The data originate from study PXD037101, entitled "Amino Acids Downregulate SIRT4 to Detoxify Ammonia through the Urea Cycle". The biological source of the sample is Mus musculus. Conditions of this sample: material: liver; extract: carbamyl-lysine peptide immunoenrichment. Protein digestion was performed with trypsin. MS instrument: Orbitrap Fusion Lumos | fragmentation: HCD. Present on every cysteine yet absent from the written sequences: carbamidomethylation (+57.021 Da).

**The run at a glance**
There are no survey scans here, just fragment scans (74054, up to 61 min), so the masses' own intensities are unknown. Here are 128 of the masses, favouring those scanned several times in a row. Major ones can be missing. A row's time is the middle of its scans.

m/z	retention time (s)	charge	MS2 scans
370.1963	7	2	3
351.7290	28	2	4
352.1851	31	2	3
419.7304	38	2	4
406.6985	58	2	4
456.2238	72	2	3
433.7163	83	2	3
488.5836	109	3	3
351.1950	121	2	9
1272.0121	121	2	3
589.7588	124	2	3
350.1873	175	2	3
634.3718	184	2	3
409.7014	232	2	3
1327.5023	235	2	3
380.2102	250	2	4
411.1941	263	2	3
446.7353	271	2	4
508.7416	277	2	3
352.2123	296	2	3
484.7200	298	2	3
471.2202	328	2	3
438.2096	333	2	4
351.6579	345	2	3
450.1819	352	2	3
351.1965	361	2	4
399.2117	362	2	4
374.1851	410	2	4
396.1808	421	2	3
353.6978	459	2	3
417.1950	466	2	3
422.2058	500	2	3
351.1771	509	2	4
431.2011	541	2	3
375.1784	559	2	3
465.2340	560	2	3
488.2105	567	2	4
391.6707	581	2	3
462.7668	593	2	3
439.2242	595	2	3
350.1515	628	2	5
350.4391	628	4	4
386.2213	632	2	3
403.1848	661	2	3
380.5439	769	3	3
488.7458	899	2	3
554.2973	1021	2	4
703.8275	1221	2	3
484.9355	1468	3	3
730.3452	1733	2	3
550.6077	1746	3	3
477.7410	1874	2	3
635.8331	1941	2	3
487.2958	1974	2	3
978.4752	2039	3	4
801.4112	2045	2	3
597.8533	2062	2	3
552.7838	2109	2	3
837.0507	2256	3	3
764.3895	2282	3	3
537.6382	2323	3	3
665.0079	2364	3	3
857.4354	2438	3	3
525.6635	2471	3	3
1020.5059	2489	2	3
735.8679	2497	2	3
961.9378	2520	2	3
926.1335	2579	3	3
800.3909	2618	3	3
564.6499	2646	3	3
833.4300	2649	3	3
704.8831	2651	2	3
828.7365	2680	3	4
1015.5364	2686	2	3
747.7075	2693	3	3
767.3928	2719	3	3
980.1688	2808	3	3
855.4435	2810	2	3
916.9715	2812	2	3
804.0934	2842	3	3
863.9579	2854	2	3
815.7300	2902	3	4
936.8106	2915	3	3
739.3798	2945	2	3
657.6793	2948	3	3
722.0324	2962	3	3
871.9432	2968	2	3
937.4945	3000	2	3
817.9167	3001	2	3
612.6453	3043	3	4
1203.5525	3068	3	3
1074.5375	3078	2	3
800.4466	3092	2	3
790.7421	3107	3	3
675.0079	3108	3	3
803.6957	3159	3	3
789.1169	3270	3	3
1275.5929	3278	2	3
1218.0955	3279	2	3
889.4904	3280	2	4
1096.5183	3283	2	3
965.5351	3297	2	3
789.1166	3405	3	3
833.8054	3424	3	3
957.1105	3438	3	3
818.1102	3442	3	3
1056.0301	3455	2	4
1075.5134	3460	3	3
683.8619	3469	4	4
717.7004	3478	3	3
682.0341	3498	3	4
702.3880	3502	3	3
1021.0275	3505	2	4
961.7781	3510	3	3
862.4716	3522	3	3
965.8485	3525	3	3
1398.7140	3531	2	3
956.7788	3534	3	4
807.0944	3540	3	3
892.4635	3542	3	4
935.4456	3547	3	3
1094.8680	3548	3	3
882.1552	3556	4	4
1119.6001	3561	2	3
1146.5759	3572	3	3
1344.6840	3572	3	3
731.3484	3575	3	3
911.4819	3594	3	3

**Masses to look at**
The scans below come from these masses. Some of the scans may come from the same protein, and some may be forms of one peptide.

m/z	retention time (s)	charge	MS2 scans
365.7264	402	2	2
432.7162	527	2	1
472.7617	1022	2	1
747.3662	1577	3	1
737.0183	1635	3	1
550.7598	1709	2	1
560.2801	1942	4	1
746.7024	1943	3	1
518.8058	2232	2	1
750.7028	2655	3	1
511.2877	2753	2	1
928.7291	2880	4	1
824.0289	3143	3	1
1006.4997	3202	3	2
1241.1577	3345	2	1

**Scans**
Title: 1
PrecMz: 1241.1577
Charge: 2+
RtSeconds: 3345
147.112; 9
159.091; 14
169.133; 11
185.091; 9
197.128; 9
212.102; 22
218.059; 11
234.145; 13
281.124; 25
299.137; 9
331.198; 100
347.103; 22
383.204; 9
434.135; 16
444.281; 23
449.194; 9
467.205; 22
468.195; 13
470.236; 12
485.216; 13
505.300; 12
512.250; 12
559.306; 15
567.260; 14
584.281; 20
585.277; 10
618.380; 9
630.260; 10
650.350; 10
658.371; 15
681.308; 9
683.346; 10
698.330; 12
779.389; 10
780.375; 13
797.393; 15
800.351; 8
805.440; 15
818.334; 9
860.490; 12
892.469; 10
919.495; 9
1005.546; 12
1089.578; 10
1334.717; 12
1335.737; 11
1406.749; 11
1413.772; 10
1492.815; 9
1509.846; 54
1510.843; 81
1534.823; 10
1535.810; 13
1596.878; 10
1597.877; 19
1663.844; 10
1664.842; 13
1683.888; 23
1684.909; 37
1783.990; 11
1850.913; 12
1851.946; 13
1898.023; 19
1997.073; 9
Top candidate: NPSWVNVSSPPLLNDELLTSLGK via the M+1 peak 80% / NPSWVNVSSPPLLN[Deamidated]DELLTSLGK 20%
Annotated peaks (best match):
m/z 1510.843: y14 isotope
m/z 1509.846: y14
m/z 281.124: b3-H2O
m/z 1683.888: y16
m/z 212.102: b2
m/z 467.205: b4-H2O
m/z 584.281: b5
m/z 1597.877: y15 isotope
m/z 797.393: b7
m/z 658.371: y12²⁺
m/z 567.260: b5-NH3
m/z 159.091: imm(W)
m/z 468.195: b4-NH3
m/z 485.216: b4
m/z 780.375: b7-NH3
m/z 698.330: b6
m/z 470.236: internal PSWV
m/z 505.300: y5
m/z 650.350: internal PPLLND
m/z 779.389: b7-H2O
m/z 683.346: internal PSWVNV
m/z 1089.578: y10
m/z 1596.878: y15
m/z 147.112: y1
m/z 299.137: b3
m/z 681.308: b6-NH3
m/z 618.380: y6
m/z 1492.815: y14-NH3

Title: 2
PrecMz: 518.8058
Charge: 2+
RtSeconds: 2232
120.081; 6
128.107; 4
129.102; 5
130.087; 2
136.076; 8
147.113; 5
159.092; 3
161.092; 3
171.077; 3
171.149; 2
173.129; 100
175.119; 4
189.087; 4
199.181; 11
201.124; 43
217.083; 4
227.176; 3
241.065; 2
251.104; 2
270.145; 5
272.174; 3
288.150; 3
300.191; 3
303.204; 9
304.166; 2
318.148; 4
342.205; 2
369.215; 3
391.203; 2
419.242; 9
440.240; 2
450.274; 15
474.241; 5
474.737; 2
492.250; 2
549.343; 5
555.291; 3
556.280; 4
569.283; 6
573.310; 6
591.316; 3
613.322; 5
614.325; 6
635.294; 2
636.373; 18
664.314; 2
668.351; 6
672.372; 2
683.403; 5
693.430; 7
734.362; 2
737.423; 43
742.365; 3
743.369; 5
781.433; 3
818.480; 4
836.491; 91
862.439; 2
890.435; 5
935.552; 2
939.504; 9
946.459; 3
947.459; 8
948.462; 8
Top candidate: TVVTSVFGVK 99%
Annotated peaks:
m/z 173.129: a2
m/z 836.491: y8
m/z 737.423: y7
m/z 201.124: b2
m/z 636.373: y6
m/z 450.274: y4
m/z 303.204: y3
m/z 120.081: imm(F)
m/z 129.102: y1-H2O
m/z 147.113: y1
m/z 549.343: y5
m/z 818.480: y8-H2O
m/z 189.087: internal TS
m/z 369.215: y7²⁺
m/z 171.077: internal TS-H2O
m/z 161.092: internal TS-CO
m/z 300.191: b3
m/z 935.552: y9
m/z 130.087: y1-NH3
m/z 304.166: internal VFG
Further peaks fit a co-eluting peptide: ILTDYGFEGHPFR (3+), giving y1 175.119, b2 227.176, y3 419.242, y5 613.322, y6 742.365, y8 946.459

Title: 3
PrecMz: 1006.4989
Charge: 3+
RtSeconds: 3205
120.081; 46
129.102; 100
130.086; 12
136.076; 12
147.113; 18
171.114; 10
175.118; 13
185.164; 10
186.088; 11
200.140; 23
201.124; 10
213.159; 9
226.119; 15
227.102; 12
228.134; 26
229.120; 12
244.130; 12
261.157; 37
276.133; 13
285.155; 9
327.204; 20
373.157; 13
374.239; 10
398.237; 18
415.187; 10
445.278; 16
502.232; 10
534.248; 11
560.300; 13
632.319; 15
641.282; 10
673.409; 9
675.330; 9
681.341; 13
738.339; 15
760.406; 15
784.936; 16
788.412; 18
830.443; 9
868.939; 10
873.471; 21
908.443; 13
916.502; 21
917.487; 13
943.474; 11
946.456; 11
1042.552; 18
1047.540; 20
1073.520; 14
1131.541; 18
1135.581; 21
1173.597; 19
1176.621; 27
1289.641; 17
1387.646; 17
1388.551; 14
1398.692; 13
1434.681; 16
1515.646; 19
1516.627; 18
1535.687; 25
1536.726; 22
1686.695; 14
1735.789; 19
Top candidate: IKENFQIFDFSLTEEEMKDIDALNK 98%
Annotated peaks:
m/z 129.102: y1-H2O
m/z 120.081: imm(F)
m/z 261.157: y2
m/z 873.471: b7
m/z 1135.581: b9
m/z 916.502: y8
m/z 1047.540: y9
m/z 147.113: y1
m/z 788.412: y7
m/z 445.278: y4
m/z 1434.681: y12
m/z 760.406: b6
m/z 560.300: y5
m/z 244.130: y2-NH3
m/z 130.086: y1-NH3
m/z 374.239: y3

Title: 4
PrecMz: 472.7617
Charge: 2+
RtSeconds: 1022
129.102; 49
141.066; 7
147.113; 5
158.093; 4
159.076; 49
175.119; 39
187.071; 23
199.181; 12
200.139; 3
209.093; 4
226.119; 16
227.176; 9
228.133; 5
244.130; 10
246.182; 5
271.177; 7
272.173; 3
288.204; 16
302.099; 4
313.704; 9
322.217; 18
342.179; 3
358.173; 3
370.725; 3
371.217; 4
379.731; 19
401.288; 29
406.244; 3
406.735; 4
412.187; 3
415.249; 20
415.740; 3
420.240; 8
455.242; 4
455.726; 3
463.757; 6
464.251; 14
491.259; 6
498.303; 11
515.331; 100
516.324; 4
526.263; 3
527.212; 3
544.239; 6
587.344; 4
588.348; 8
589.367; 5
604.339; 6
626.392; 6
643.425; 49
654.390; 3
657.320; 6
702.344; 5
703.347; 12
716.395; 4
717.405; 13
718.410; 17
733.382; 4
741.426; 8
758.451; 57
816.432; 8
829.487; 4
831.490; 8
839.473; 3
Top candidate: DADKNIIR 99%
Annotated peaks:
m/z 515.331: y4
m/z 758.451: y6
m/z 643.425: y5
m/z 159.076: a2
m/z 175.119: y1
m/z 401.288: y3
m/z 187.071: b2
m/z 415.249: y7²⁺
m/z 379.731: y6²⁺
m/z 322.217: y5²⁺
m/z 288.204: y2
m/z 464.251: precursor-NH3²⁺
m/z 199.181: internal II-CO
m/z 498.303: y4-NH3
m/z 244.130: internal DK
m/z 313.704: y5-NH3²⁺
m/z 227.176: internal II
m/z 741.426: y6-NH3
m/z 271.177: y2-NH3
m/z 463.757: precursor-H2O²⁺
m/z 544.239: b5
m/z 657.320: b6
m/z 228.133: internal NI
m/z 302.099: b3
m/z 158.093: y1-NH3
m/z 371.217: y6-NH3²⁺
m/z 406.735: y7-NH3²⁺
m/z 829.487: y7
m/z 200.139: internal NI-CO
m/z 527.212: b5-NH3
m/z 406.244: y7-H2O²⁺
m/z 370.725: y6-H2O²⁺
m/z 412.187: b4-H2O
m/z 358.173: internal DKN

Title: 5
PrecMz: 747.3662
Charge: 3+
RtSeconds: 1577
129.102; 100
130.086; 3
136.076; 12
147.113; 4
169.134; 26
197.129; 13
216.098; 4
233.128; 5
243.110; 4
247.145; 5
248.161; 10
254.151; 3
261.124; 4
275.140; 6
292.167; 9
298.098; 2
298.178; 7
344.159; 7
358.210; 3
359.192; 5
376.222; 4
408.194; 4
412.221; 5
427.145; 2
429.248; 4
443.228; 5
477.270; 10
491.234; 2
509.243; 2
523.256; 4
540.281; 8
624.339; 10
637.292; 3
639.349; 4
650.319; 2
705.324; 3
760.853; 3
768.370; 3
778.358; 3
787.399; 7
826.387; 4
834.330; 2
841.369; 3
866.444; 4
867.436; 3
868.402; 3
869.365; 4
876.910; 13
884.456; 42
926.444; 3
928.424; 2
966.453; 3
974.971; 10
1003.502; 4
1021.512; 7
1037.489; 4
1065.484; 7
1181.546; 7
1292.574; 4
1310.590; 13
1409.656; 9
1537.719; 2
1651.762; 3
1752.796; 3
Top candidate: YKPVTNQVECHPYFTQTK 99%
Annotated peaks:
m/z 129.102: y1-H2O
m/z 884.456: y7
m/z 169.134: internal PV-CO
m/z 1310.590: y10
m/z 197.129: internal PV
m/z 876.910: y14²⁺
m/z 136.076: imm(Y)
m/z 974.971: y16²⁺
m/z 477.270: y4
m/z 248.161: y2
m/z 624.339: y5
m/z 292.167: b2
m/z 1409.656: y11
m/z 540.281: internal PVTNQ
m/z 1181.546: y9
m/z 344.159: internal TNQ
m/z 298.178: internal PVT
m/z 787.399: y6
m/z 1021.512: y8
m/z 275.140: b2-NH3
m/z 359.192: y3-NH3
m/z 412.221: internal PVTN
m/z 443.228: internal VTNQ
m/z 233.128: internal PY-CO
m/z 243.110: internal NQ
m/z 866.444: y7-H2O
m/z 639.349: internal PVTNQV
m/z 147.113: y1
m/z 261.124: internal PY
m/z 826.387: y13²⁺
m/z 1003.502: y8-H2O
m/z 1292.574: y10-H2O
m/z 376.222: y3
m/z 216.098: internal TN
m/z 408.194: internal PYF
m/z 868.402: y14-NH3²⁺
m/z 966.453: y16-NH3²⁺
m/z 358.210: y3-H2O
m/z 1752.796: y14
m/z 926.444: y15²⁺
m/z 760.853: y12-NH3²⁺
m/z 1651.762: y13
m/z 130.086: y1-NH3
m/z 867.436: y7-NH3
m/z 650.319: y16³⁺
m/z 298.098: internal CH
m/z 427.145: internal ECH
m/z 509.243: internal PYFT
m/z 1537.719: y12

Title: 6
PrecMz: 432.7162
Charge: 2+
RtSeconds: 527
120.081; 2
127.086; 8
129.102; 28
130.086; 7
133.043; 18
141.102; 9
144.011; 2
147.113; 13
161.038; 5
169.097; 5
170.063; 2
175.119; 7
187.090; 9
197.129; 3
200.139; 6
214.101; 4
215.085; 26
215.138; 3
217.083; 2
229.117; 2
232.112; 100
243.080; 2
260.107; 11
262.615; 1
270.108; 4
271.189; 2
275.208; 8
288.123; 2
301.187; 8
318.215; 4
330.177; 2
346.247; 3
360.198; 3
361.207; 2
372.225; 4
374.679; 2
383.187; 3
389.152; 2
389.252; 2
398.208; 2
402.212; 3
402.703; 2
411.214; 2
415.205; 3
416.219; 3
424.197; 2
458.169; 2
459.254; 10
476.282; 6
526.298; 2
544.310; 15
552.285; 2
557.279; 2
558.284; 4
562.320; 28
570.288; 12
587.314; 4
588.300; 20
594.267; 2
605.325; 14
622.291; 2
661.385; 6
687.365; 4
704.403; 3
Top candidate: VCESTLR 95%
Annotated peaks:
m/z 232.112: a2
m/z 588.300: y5-NH3
m/z 133.043: imm(C(cam))
m/z 605.325: y5
m/z 260.107: b2
m/z 459.254: y4-NH3
m/z 175.119: y1
m/z 476.282: y4
m/z 587.314: y5-H2O
m/z 372.225: y3-NH3
m/z 383.187: y6²⁺
m/z 424.197: precursor-NH3²⁺
m/z 389.252: y3
m/z 389.152: b3
m/z 458.169: b4-H2O

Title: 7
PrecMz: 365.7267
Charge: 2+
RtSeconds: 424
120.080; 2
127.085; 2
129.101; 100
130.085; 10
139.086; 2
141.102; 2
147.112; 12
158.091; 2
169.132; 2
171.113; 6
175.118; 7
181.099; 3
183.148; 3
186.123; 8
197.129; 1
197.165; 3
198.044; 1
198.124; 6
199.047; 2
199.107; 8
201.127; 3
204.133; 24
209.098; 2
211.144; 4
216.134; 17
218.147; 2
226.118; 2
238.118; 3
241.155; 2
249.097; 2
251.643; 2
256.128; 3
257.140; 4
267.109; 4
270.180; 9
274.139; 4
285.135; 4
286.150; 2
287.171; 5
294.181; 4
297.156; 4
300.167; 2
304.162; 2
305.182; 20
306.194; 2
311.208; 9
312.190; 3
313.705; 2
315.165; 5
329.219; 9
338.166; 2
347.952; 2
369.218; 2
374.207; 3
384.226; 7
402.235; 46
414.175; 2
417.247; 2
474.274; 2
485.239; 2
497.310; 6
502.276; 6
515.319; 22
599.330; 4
Top candidate: SKLPTGK 99%
Annotated peaks:
m/z 129.101: y1-H2O
m/z 402.235: y4
m/z 204.133: y2
m/z 515.319: y5
m/z 305.182: y3
m/z 216.134: b2
m/z 147.112: y1
m/z 130.085: y1-NH3
m/z 311.208: b3-H2O
m/z 329.219: b3
m/z 199.107: b2-NH3
m/z 186.123: y2-H2O
m/z 384.226: y4-H2O
m/z 198.124: b2-H2O
m/z 497.310: y5-H2O
m/z 287.171: y3-H2O
m/z 211.144: internal LP
m/z 183.148: internal LP-CO
m/z 256.128: internal PTG
m/z 312.190: b3-NH3
m/z 238.118: internal PTG-H2O

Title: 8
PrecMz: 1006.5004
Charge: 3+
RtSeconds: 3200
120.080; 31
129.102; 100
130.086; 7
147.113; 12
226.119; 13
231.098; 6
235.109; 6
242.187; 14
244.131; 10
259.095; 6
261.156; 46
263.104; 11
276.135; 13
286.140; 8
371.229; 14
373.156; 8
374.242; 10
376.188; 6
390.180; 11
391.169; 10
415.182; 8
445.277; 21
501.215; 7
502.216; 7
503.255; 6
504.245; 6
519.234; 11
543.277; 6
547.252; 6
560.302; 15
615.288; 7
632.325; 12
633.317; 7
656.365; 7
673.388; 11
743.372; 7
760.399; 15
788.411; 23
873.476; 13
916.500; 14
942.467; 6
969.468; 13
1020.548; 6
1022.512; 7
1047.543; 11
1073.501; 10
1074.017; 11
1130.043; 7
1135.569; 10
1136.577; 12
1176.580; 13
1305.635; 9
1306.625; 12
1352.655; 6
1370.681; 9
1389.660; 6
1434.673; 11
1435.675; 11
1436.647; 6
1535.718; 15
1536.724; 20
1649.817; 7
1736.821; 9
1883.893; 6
The same precursor as scan 3 and at about the same time. Shared peaks include that scan's y2, y3, y4, y5, y7, y8, y9 and y12.
Top candidate: IKENFQIFDFSLTEEEMKDIDALNK 99%
Annotated peaks:
m/z 129.102: y1-H2O
m/z 261.156: y2
m/z 120.080: imm(F)
m/z 788.411: y7
m/z 445.277: y4
m/z 1536.724: y13 isotope
m/z 1535.718: y13
m/z 760.399: b6
m/z 560.302: y5
m/z 371.229: b3
m/z 242.187: b2
m/z 916.500: y8
m/z 1176.580: y10
m/z 873.476: b7
m/z 276.135: internal FQ
m/z 147.113: y1
m/z 1136.577: b9 isotope
m/z 1047.543: y9
m/z 1435.675: y12 isotope
m/z 673.388: y6
m/z 263.104: internal FD
m/z 1434.673: y12
m/z 1135.569: b9
m/z 244.131: y2-NH3
m/z 374.242: y3
m/z 1305.635: y11
m/z 415.182: internal DIDA
m/z 633.317: b10-NH3²⁺
m/z 743.372: b6-NH3
m/z 656.365: y6-NH3
m/z 130.086: y1-NH3
m/z 1352.655: b11-NH3
m/z 1020.548: b8
m/z 376.188: internal IFD
m/z 543.277: y5-NH3
m/z 504.245: internal QIFD
m/z 231.098: internal TE
m/z 235.109: internal FS

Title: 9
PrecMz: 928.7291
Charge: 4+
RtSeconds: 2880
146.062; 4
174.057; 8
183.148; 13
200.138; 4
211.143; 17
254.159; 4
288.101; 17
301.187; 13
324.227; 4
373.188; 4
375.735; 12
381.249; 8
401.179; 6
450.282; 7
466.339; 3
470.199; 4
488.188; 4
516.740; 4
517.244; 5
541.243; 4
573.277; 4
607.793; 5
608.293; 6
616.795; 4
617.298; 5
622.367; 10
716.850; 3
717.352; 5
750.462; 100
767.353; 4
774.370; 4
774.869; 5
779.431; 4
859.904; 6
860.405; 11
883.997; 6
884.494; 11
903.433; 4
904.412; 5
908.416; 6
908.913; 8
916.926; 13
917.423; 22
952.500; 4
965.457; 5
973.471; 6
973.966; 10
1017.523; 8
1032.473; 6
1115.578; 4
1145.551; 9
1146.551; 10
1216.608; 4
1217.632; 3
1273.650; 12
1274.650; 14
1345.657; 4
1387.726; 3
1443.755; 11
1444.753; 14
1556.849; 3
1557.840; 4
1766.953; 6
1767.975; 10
Top candidate: [Acetyl]-MNLSAAHHQISLSDGNNIPLIGLGTYSDPRPVPGK 99%
Annotated peaks:
m/z 750.462: y7
m/z 917.423: b17²⁺ isotope
m/z 288.101: b2
m/z 211.143: internal IP
m/z 1444.753: y14 isotope
m/z 1274.650: y12 isotope
m/z 301.187: y3
m/z 183.148: internal IP-CO
m/z 916.926: b17²⁺
m/z 375.735: y7²⁺
m/z 1273.650: y12
m/z 884.494: y17²⁺ isotope
m/z 1443.755: y14
m/z 860.405: b16²⁺ isotope
m/z 1146.551: b10 isotope
m/z 973.966: b18²⁺ isotope
m/z 1145.551: b10
m/z 174.057: b1
m/z 908.913: b17-NH3²⁺ isotope
m/z 381.249: internal PLIG
m/z 450.282: internal PRPV
m/z 859.904: b16²⁺
m/z 608.293: b11-NH3²⁺
m/z 908.416: b17-NH3²⁺
m/z 973.471: b18²⁺
m/z 1032.473: b9
m/z 883.997: y17²⁺
m/z 401.179: b3
m/z 1766.953: y17
m/z 774.869: b14²⁺ isotope
m/z 904.412: b8
m/z 607.793: b11-H2O²⁺
m/z 517.244: b9²⁺ isotope
m/z 717.352: b13²⁺ isotope
m/z 617.298: b11²⁺ isotope
m/z 146.062: a1
m/z 1557.840: y15 isotope
m/z 767.353: b7
m/z 774.370: b14²⁺
m/z 516.740: b9²⁺
m/z 373.188: a3
m/z 324.227: internal IPL
m/z 1115.578: y10
m/z 573.277: b10²⁺
m/z 1345.657: b12
m/z 254.159: internal PR
m/z 1216.608: y11
m/z 541.243: b5-H2O
m/z 470.199: b4-H2O
m/z 616.795: b11²⁺
m/z 716.850: b13²⁺
m/z 1556.849: y15

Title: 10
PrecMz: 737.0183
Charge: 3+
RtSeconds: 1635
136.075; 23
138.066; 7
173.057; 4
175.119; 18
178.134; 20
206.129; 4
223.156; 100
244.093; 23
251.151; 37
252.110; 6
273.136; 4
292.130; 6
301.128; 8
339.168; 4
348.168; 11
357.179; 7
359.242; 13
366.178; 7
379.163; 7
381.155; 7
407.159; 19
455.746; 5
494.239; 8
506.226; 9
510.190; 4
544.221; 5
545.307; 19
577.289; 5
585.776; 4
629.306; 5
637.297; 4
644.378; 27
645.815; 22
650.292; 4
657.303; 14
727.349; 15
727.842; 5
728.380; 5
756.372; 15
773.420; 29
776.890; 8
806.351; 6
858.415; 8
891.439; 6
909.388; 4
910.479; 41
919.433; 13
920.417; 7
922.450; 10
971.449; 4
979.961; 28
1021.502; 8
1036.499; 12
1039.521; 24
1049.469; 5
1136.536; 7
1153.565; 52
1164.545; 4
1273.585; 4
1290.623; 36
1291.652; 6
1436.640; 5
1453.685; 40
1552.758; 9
Top candidate: HIDGAYVYHNEHEVGEAIR 99%
Annotated peaks:
m/z 223.156: a2
m/z 1153.565: y10
m/z 910.479: y8
m/z 1453.685: y12
m/z 251.151: b2
m/z 1290.623: y11
m/z 773.420: y7
m/z 979.961: y17²⁺
m/z 644.378: y6
m/z 1039.521: y9
m/z 136.075: imm(Y)
m/z 244.093: internal NE
m/z 645.815: y11²⁺
m/z 407.159: internal DGAY
m/z 545.307: y5
m/z 175.119: y1
m/z 756.372: b7
m/z 727.349: y12²⁺
m/z 657.303: b6
m/z 919.433: b8
m/z 359.242: y3
m/z 1036.499: y18²⁺
m/z 348.168: b3-H2O
m/z 922.450: y16²⁺
m/z 1552.758: y13
m/z 494.239: b5
m/z 858.415: y14²⁺
m/z 1021.502: y9-H2O
m/z 776.890: y13²⁺
m/z 366.178: b3
m/z 1136.536: y10-NH3
m/z 357.179: internal IDGA
m/z 381.155: internal HNE
m/z 292.130: internal GAY
m/z 891.439: a8
m/z 252.110: internal HN
m/z 577.289: y10²⁺
m/z 544.221: internal YHNE
m/z 728.380: a7
m/z 629.306: a6
m/z 1436.640: b12
m/z 455.746: y8²⁺
m/z 1273.585: y11-NH3
m/z 650.292: b11²⁺
m/z 585.776: b10²⁺
m/z 971.449: y17-NH3²⁺
m/z 173.057: internal DG
m/z 637.297: y11-NH3²⁺

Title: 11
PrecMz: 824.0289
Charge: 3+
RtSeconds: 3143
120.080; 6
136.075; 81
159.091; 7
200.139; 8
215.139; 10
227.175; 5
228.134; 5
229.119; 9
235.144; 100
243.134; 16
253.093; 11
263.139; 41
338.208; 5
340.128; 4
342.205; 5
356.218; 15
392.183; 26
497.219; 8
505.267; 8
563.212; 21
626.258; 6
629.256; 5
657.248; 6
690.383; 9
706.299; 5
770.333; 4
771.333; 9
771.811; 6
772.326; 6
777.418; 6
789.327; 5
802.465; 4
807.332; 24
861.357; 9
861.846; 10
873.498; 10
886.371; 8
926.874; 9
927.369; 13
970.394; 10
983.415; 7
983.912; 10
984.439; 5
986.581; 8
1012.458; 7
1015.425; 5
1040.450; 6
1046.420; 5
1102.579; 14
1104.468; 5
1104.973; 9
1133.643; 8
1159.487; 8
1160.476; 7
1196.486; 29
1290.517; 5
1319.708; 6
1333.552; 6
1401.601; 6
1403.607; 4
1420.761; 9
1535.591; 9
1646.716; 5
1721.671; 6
Top candidate: YVELLMWSDHPEYPFHDEY 99%
Annotated peaks:
m/z 235.144: a2
m/z 136.075: imm(Y)
m/z 263.139: b2
m/z 1196.486: y9
m/z 392.183: b3
m/z 807.332: y6
m/z 563.212: y4
m/z 243.134: internal EL
m/z 356.218: internal ELL
m/z 927.369: y14²⁺ isotope
m/z 253.093: internal DH
m/z 215.139: internal EL-CO
m/z 970.394: y7
m/z 983.912: y15²⁺ isotope
m/z 229.119: internal VE
m/z 926.874: y14²⁺
m/z 1104.973: y17²⁺ isotope
m/z 861.357: y13²⁺
m/z 1535.591: y12
m/z 497.219: internal PFHD
m/z 505.267: b4
m/z 983.415: y15²⁺
m/z 159.091: imm(W)
m/z 120.080: imm(F)
m/z 626.258: internal PFHDE
m/z 1721.671: y13
m/z 1333.552: y10
m/z 342.205: internal VEL
m/z 227.175: internal LL
m/z 1104.468: y17²⁺
m/z 789.327: y6-H2O
m/z 338.208: internal ELL-H2O
m/z 340.128: internal SDH

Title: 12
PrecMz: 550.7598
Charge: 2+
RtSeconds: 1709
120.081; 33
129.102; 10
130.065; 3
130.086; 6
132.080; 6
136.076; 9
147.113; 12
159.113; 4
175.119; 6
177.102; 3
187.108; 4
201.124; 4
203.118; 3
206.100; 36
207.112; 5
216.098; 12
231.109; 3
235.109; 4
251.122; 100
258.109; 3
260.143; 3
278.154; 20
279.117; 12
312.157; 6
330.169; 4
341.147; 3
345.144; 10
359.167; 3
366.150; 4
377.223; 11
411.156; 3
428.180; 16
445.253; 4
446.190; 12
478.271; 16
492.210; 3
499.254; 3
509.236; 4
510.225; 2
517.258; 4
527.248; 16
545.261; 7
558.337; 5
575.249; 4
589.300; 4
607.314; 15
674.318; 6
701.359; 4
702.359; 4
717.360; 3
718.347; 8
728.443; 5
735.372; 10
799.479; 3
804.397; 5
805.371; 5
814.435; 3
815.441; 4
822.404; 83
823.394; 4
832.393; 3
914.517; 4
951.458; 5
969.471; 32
Top candidate: MFSQETVMK 99%
Annotated peaks:
m/z 251.122: a2
m/z 822.404: y7
m/z 120.081: imm(F)
m/z 969.471: y8
m/z 278.154: y2
m/z 478.271: y4
m/z 607.314: y5
m/z 216.098: internal SQ
m/z 147.113: y1
m/z 279.117: b2
m/z 446.190: internal SQET
m/z 377.223: y3
m/z 735.372: y6
m/z 345.144: internal SQE
m/z 129.102: y1-H2O
m/z 718.347: y6-NH3
m/z 312.157: internal ETV-H2O
m/z 130.086: y1-NH3
m/z 207.112: internal FS-CO
m/z 951.458: y8-H2O
m/z 805.371: y7-NH3
m/z 804.397: y7-H2O
m/z 201.124: internal TV
m/z 589.300: y5-H2O
m/z 366.150: b3
m/z 235.109: internal FS
m/z 330.169: internal ETV
m/z 258.109: internal QE
m/z 492.210: internal FSQE
m/z 260.143: y2-H2O
m/z 717.360: y6-H2O

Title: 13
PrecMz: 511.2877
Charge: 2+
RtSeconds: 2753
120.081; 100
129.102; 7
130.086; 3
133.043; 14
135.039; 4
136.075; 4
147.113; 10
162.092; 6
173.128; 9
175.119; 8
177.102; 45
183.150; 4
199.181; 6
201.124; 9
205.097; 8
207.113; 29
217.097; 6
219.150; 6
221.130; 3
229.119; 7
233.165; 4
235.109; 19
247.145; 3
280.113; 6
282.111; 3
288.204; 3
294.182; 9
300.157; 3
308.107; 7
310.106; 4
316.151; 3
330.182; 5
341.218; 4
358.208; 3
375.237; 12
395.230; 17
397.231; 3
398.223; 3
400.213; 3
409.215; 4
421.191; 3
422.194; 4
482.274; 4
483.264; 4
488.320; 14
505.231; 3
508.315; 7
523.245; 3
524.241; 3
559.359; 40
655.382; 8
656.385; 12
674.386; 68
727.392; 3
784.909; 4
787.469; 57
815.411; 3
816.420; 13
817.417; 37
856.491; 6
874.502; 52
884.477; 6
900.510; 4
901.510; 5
Top candidate: FSLDALSLR 99%
Annotated peaks:
m/z 120.081: imm(F)
m/z 674.386: y6
m/z 787.469: y7
m/z 874.502: y8
m/z 559.359: y5
m/z 207.113: a2
m/z 235.109: b2
m/z 488.320: y4
m/z 375.237: y3
m/z 201.124: internal SL
m/z 173.128: internal SL-CO
m/z 175.119: y1
m/z 229.119: internal LD
m/z 856.491: y8-H2O
m/z 217.097: b2-H2O
m/z 330.182: b3-H2O
m/z 288.204: y2
m/z 316.151: internal SLD
m/z 300.157: internal LDA
m/z 358.208: y3-NH3
Further peaks fit a co-eluting peptide: GFCFITFK (2+), giving y1 147.113, b2 205.097, y2 294.182, y3 395.230, y4 508.315, y5 655.382, y6 815.411

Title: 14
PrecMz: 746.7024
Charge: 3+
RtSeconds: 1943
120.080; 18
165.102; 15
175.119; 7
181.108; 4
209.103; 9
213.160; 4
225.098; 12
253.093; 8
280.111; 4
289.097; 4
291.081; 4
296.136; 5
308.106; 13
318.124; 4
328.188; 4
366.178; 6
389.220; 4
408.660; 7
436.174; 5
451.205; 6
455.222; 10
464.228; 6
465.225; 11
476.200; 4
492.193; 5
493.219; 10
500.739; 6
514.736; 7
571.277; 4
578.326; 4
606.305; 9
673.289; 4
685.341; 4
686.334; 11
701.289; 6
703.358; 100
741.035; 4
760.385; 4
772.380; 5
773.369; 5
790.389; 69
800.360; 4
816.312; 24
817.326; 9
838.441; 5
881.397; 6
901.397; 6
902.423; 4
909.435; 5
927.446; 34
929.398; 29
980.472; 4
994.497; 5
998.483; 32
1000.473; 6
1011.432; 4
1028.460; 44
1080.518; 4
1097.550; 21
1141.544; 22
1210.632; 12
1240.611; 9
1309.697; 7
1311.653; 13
Top candidate: FCQQHDIVIVAHSPLGTCR 99%
Annotated peaks:
m/z 703.358: y6
m/z 790.389: y7
m/z 1028.460: b8
m/z 927.446: y8
m/z 998.483: y9
m/z 929.398: b7
m/z 816.312: b6
m/z 1141.544: b9
m/z 1097.550: y10
m/z 120.080: imm(F)
m/z 1311.653: b11
m/z 308.106: b2
m/z 225.098: internal HS
m/z 1210.632: y11
m/z 686.334: y6-NH3
m/z 493.219: y4
m/z 455.222: y8-H2O²⁺
m/z 606.305: y5
m/z 1240.611: b10
m/z 209.103: internal AH
m/z 253.093: internal HD
m/z 1309.697: y12
m/z 175.119: y1
m/z 514.736: b8²⁺
m/z 408.660: b6²⁺
m/z 1000.473: a8
m/z 901.397: a7
m/z 366.178: internal HDI
m/z 701.289: b5
m/z 464.228: y8²⁺
m/z 772.380: y7-H2O
m/z 296.136: internal AHS
m/z 773.369: y7-NH3
m/z 909.435: y8-H2O
m/z 1011.432: b8-NH3
m/z 213.160: internal IV
m/z 280.111: a2
m/z 741.035: precursor-NH3³⁺
m/z 181.108: internal AH-CO
m/z 980.472: y9-H2O
m/z 328.188: internal DIV
m/z 476.200: y4-NH3
m/z 673.289: a5
m/z 318.124: y2-NH3
m/z 289.097: internal CQ
m/z 685.341: y6-H2O
m/z 571.277: b9²⁺
m/z 1080.518: y10-NH3

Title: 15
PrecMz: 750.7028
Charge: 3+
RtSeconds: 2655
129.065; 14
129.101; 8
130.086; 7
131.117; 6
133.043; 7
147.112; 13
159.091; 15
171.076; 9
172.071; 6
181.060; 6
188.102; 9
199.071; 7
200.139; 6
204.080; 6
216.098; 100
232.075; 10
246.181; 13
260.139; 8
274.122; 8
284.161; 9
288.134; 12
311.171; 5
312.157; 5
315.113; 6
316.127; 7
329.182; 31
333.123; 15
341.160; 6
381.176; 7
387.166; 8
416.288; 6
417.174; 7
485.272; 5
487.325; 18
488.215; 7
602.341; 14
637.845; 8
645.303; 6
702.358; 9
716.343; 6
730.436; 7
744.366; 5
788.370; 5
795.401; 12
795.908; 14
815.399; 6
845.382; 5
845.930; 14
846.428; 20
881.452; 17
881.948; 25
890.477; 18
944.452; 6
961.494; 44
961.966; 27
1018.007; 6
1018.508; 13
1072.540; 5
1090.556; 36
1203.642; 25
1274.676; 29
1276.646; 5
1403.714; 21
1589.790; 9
Top candidate: TNLCATWEALEACKDAGLVK 99%
Annotated peaks:
m/z 216.098: b2
m/z 1090.556: y10
m/z 329.182: b3
m/z 1274.676: y12
m/z 881.948: y16²⁺ isotope
m/z 1203.642: y11
m/z 1403.714: y13
m/z 846.428: y15²⁺ isotope
m/z 487.325: y5
m/z 890.477: y8
m/z 881.452: y16²⁺
m/z 333.123: internal CAT
m/z 159.091: imm(W)
m/z 129.065: internal AG
m/z 795.908: y14²⁺ isotope
m/z 845.930: y15²⁺
m/z 602.341: y6
m/z 1018.508: y18²⁺ isotope
m/z 147.112: y1
m/z 246.181: y2
m/z 288.134: internal TW
m/z 795.401: y14²⁺
m/z 232.075: internal CA
m/z 188.102: a2
m/z 1589.790: y14
m/z 702.358: y13²⁺
m/z 274.122: internal LC
m/z 129.101: y1-H2O
m/z 637.845: y12²⁺
m/z 387.166: internal WEA
m/z 260.139: internal TW-CO
m/z 488.215: internal ATWE
m/z 730.436: y7
m/z 417.174: internal TWE
m/z 316.127: internal WE
m/z 133.043: imm(C(cam))
m/z 199.071: b2-NH3
m/z 130.086: y1-NH3
m/z 416.288: y4
m/z 1018.007: y18²⁺
m/z 204.080: internal CA-CO
m/z 315.113: internal CAT-H2O
m/z 311.171: b3-H2O
m/z 1072.540: y10-H2O
m/z 312.157: b3-NH3

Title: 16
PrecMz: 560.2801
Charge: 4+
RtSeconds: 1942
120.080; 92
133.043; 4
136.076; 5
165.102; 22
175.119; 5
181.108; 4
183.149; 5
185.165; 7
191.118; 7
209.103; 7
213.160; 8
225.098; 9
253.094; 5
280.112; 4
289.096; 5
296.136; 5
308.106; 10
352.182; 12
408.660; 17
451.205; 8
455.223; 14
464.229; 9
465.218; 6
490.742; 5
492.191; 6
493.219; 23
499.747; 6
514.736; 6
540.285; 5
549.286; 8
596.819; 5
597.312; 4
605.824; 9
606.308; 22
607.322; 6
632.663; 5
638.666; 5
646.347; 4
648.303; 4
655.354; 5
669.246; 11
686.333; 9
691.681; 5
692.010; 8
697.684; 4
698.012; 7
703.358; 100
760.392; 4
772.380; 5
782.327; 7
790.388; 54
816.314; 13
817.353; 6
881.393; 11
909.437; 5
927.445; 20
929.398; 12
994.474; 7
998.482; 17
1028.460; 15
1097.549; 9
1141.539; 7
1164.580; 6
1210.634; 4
Same neutral mass as scan 14, at another charge and at about the same time. Recurring here: that scan's y5, y6, y7, y8, y8²⁺, y9, y10 and y11.
Top candidate: FCQQHDIVIVAHSPLGTCR 99%
Annotated peaks:
m/z 703.358: y6
m/z 120.080: imm(F)
m/z 790.388: y7
m/z 493.219: y4
m/z 606.308: y5
m/z 927.445: y8
m/z 408.660: b6²⁺
m/z 998.482: y9
m/z 1028.460: b8
m/z 455.223: y8-H2O²⁺
m/z 816.314: b6
m/z 352.182: y6²⁺
m/z 929.398: b7
m/z 308.106: b2
m/z 686.333: y6-NH3
m/z 464.229: y8²⁺
m/z 1097.549: y10
m/z 605.824: y11²⁺
m/z 225.098: internal HS
m/z 213.160: internal IV
m/z 549.286: y10²⁺
m/z 1141.539: b9
m/z 698.012: y18³⁺ isotope
m/z 185.165: internal IV-CO
m/z 209.103: internal AH
m/z 514.736: b8²⁺
m/z 499.747: y9²⁺
m/z 175.119: y1
m/z 909.437: y8-H2O
m/z 490.742: y9-H2O²⁺
m/z 289.096: internal CQ
m/z 540.285: y10-H2O²⁺
m/z 655.354: y12²⁺
m/z 772.380: y7-H2O
m/z 296.136: internal AHS
m/z 253.094: internal HD
m/z 596.819: y11-H2O²⁺
m/z 280.112: a2
m/z 597.312: y11-NH3²⁺
m/z 133.043: imm(C(cam))
m/z 646.347: y12-H2O²⁺
m/z 697.684: y18³⁺
m/z 181.108: internal AH-CO
m/z 1210.634: y11

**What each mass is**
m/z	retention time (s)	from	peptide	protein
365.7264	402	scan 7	SKLPTGK	Dync1li1
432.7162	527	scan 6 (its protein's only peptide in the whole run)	VCESTLR	Brf1 (rests on one peptide)
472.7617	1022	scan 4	DADKNIIR	Iars1
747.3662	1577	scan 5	YKPVTNQVECHPYFTQTK	Akr1d1
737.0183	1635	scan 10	HIDGAYVYHNEHEVGEAIR	Akr1d1
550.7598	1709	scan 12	MFSQETVMK	Apmap
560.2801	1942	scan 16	FCQQHDIVIVAHSPLGTCR	Akr1d1
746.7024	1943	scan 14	FCQQHDIVIVAHSPLGTCR	Akr1d1
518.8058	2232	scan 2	TVVTSVFGVK	Iars1
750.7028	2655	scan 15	TNLCATWEALEACKDAGLVK	Akr1d1
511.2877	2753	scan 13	FSLDALSLR	Dync1li1
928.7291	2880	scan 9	[Acetyl]-MNLSAAHHQISLSDGNNIPLIGLGTYSDPRPVPGK	Akr1d1
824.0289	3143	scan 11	YVELLMWSDHPEYPFHDEY	Akr1d1
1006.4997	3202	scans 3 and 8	IKENFQIFDFSLTEEEMKDIDALNK	Akr1d1
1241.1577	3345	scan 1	NPSWVNVSSPPLLNDELLTSLGK via the M+1 peak (uncertain)	Akr1d1

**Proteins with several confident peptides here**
- Scans 1, 3, 5, 8, 9, 10, 11, 14, 15 and 16: 8 peptides of Aldo-keto reductase family 1 member D1 (Akr1d1, Q8VCX1). These scans cover residues 1-35, 50-68, 144-163, 186-203, 207-248, 279-303 and 307-325 of its 325 residues.
- Scans 2 and 4: 2 peptides of Isoleucine--tRNA ligase, cytoplasmic (Iars1, Q8BU30). These scans cover residues 372-379 and 1116-1125 of its 1262 residues.
- Scans 7 and 13: 2 peptides of Cytoplasmic dynein 1 light intermediate chain 1 (Dync1li1, Q8R1Q8). These scans cover residues 62-68 and 134-142 of its 523 residues.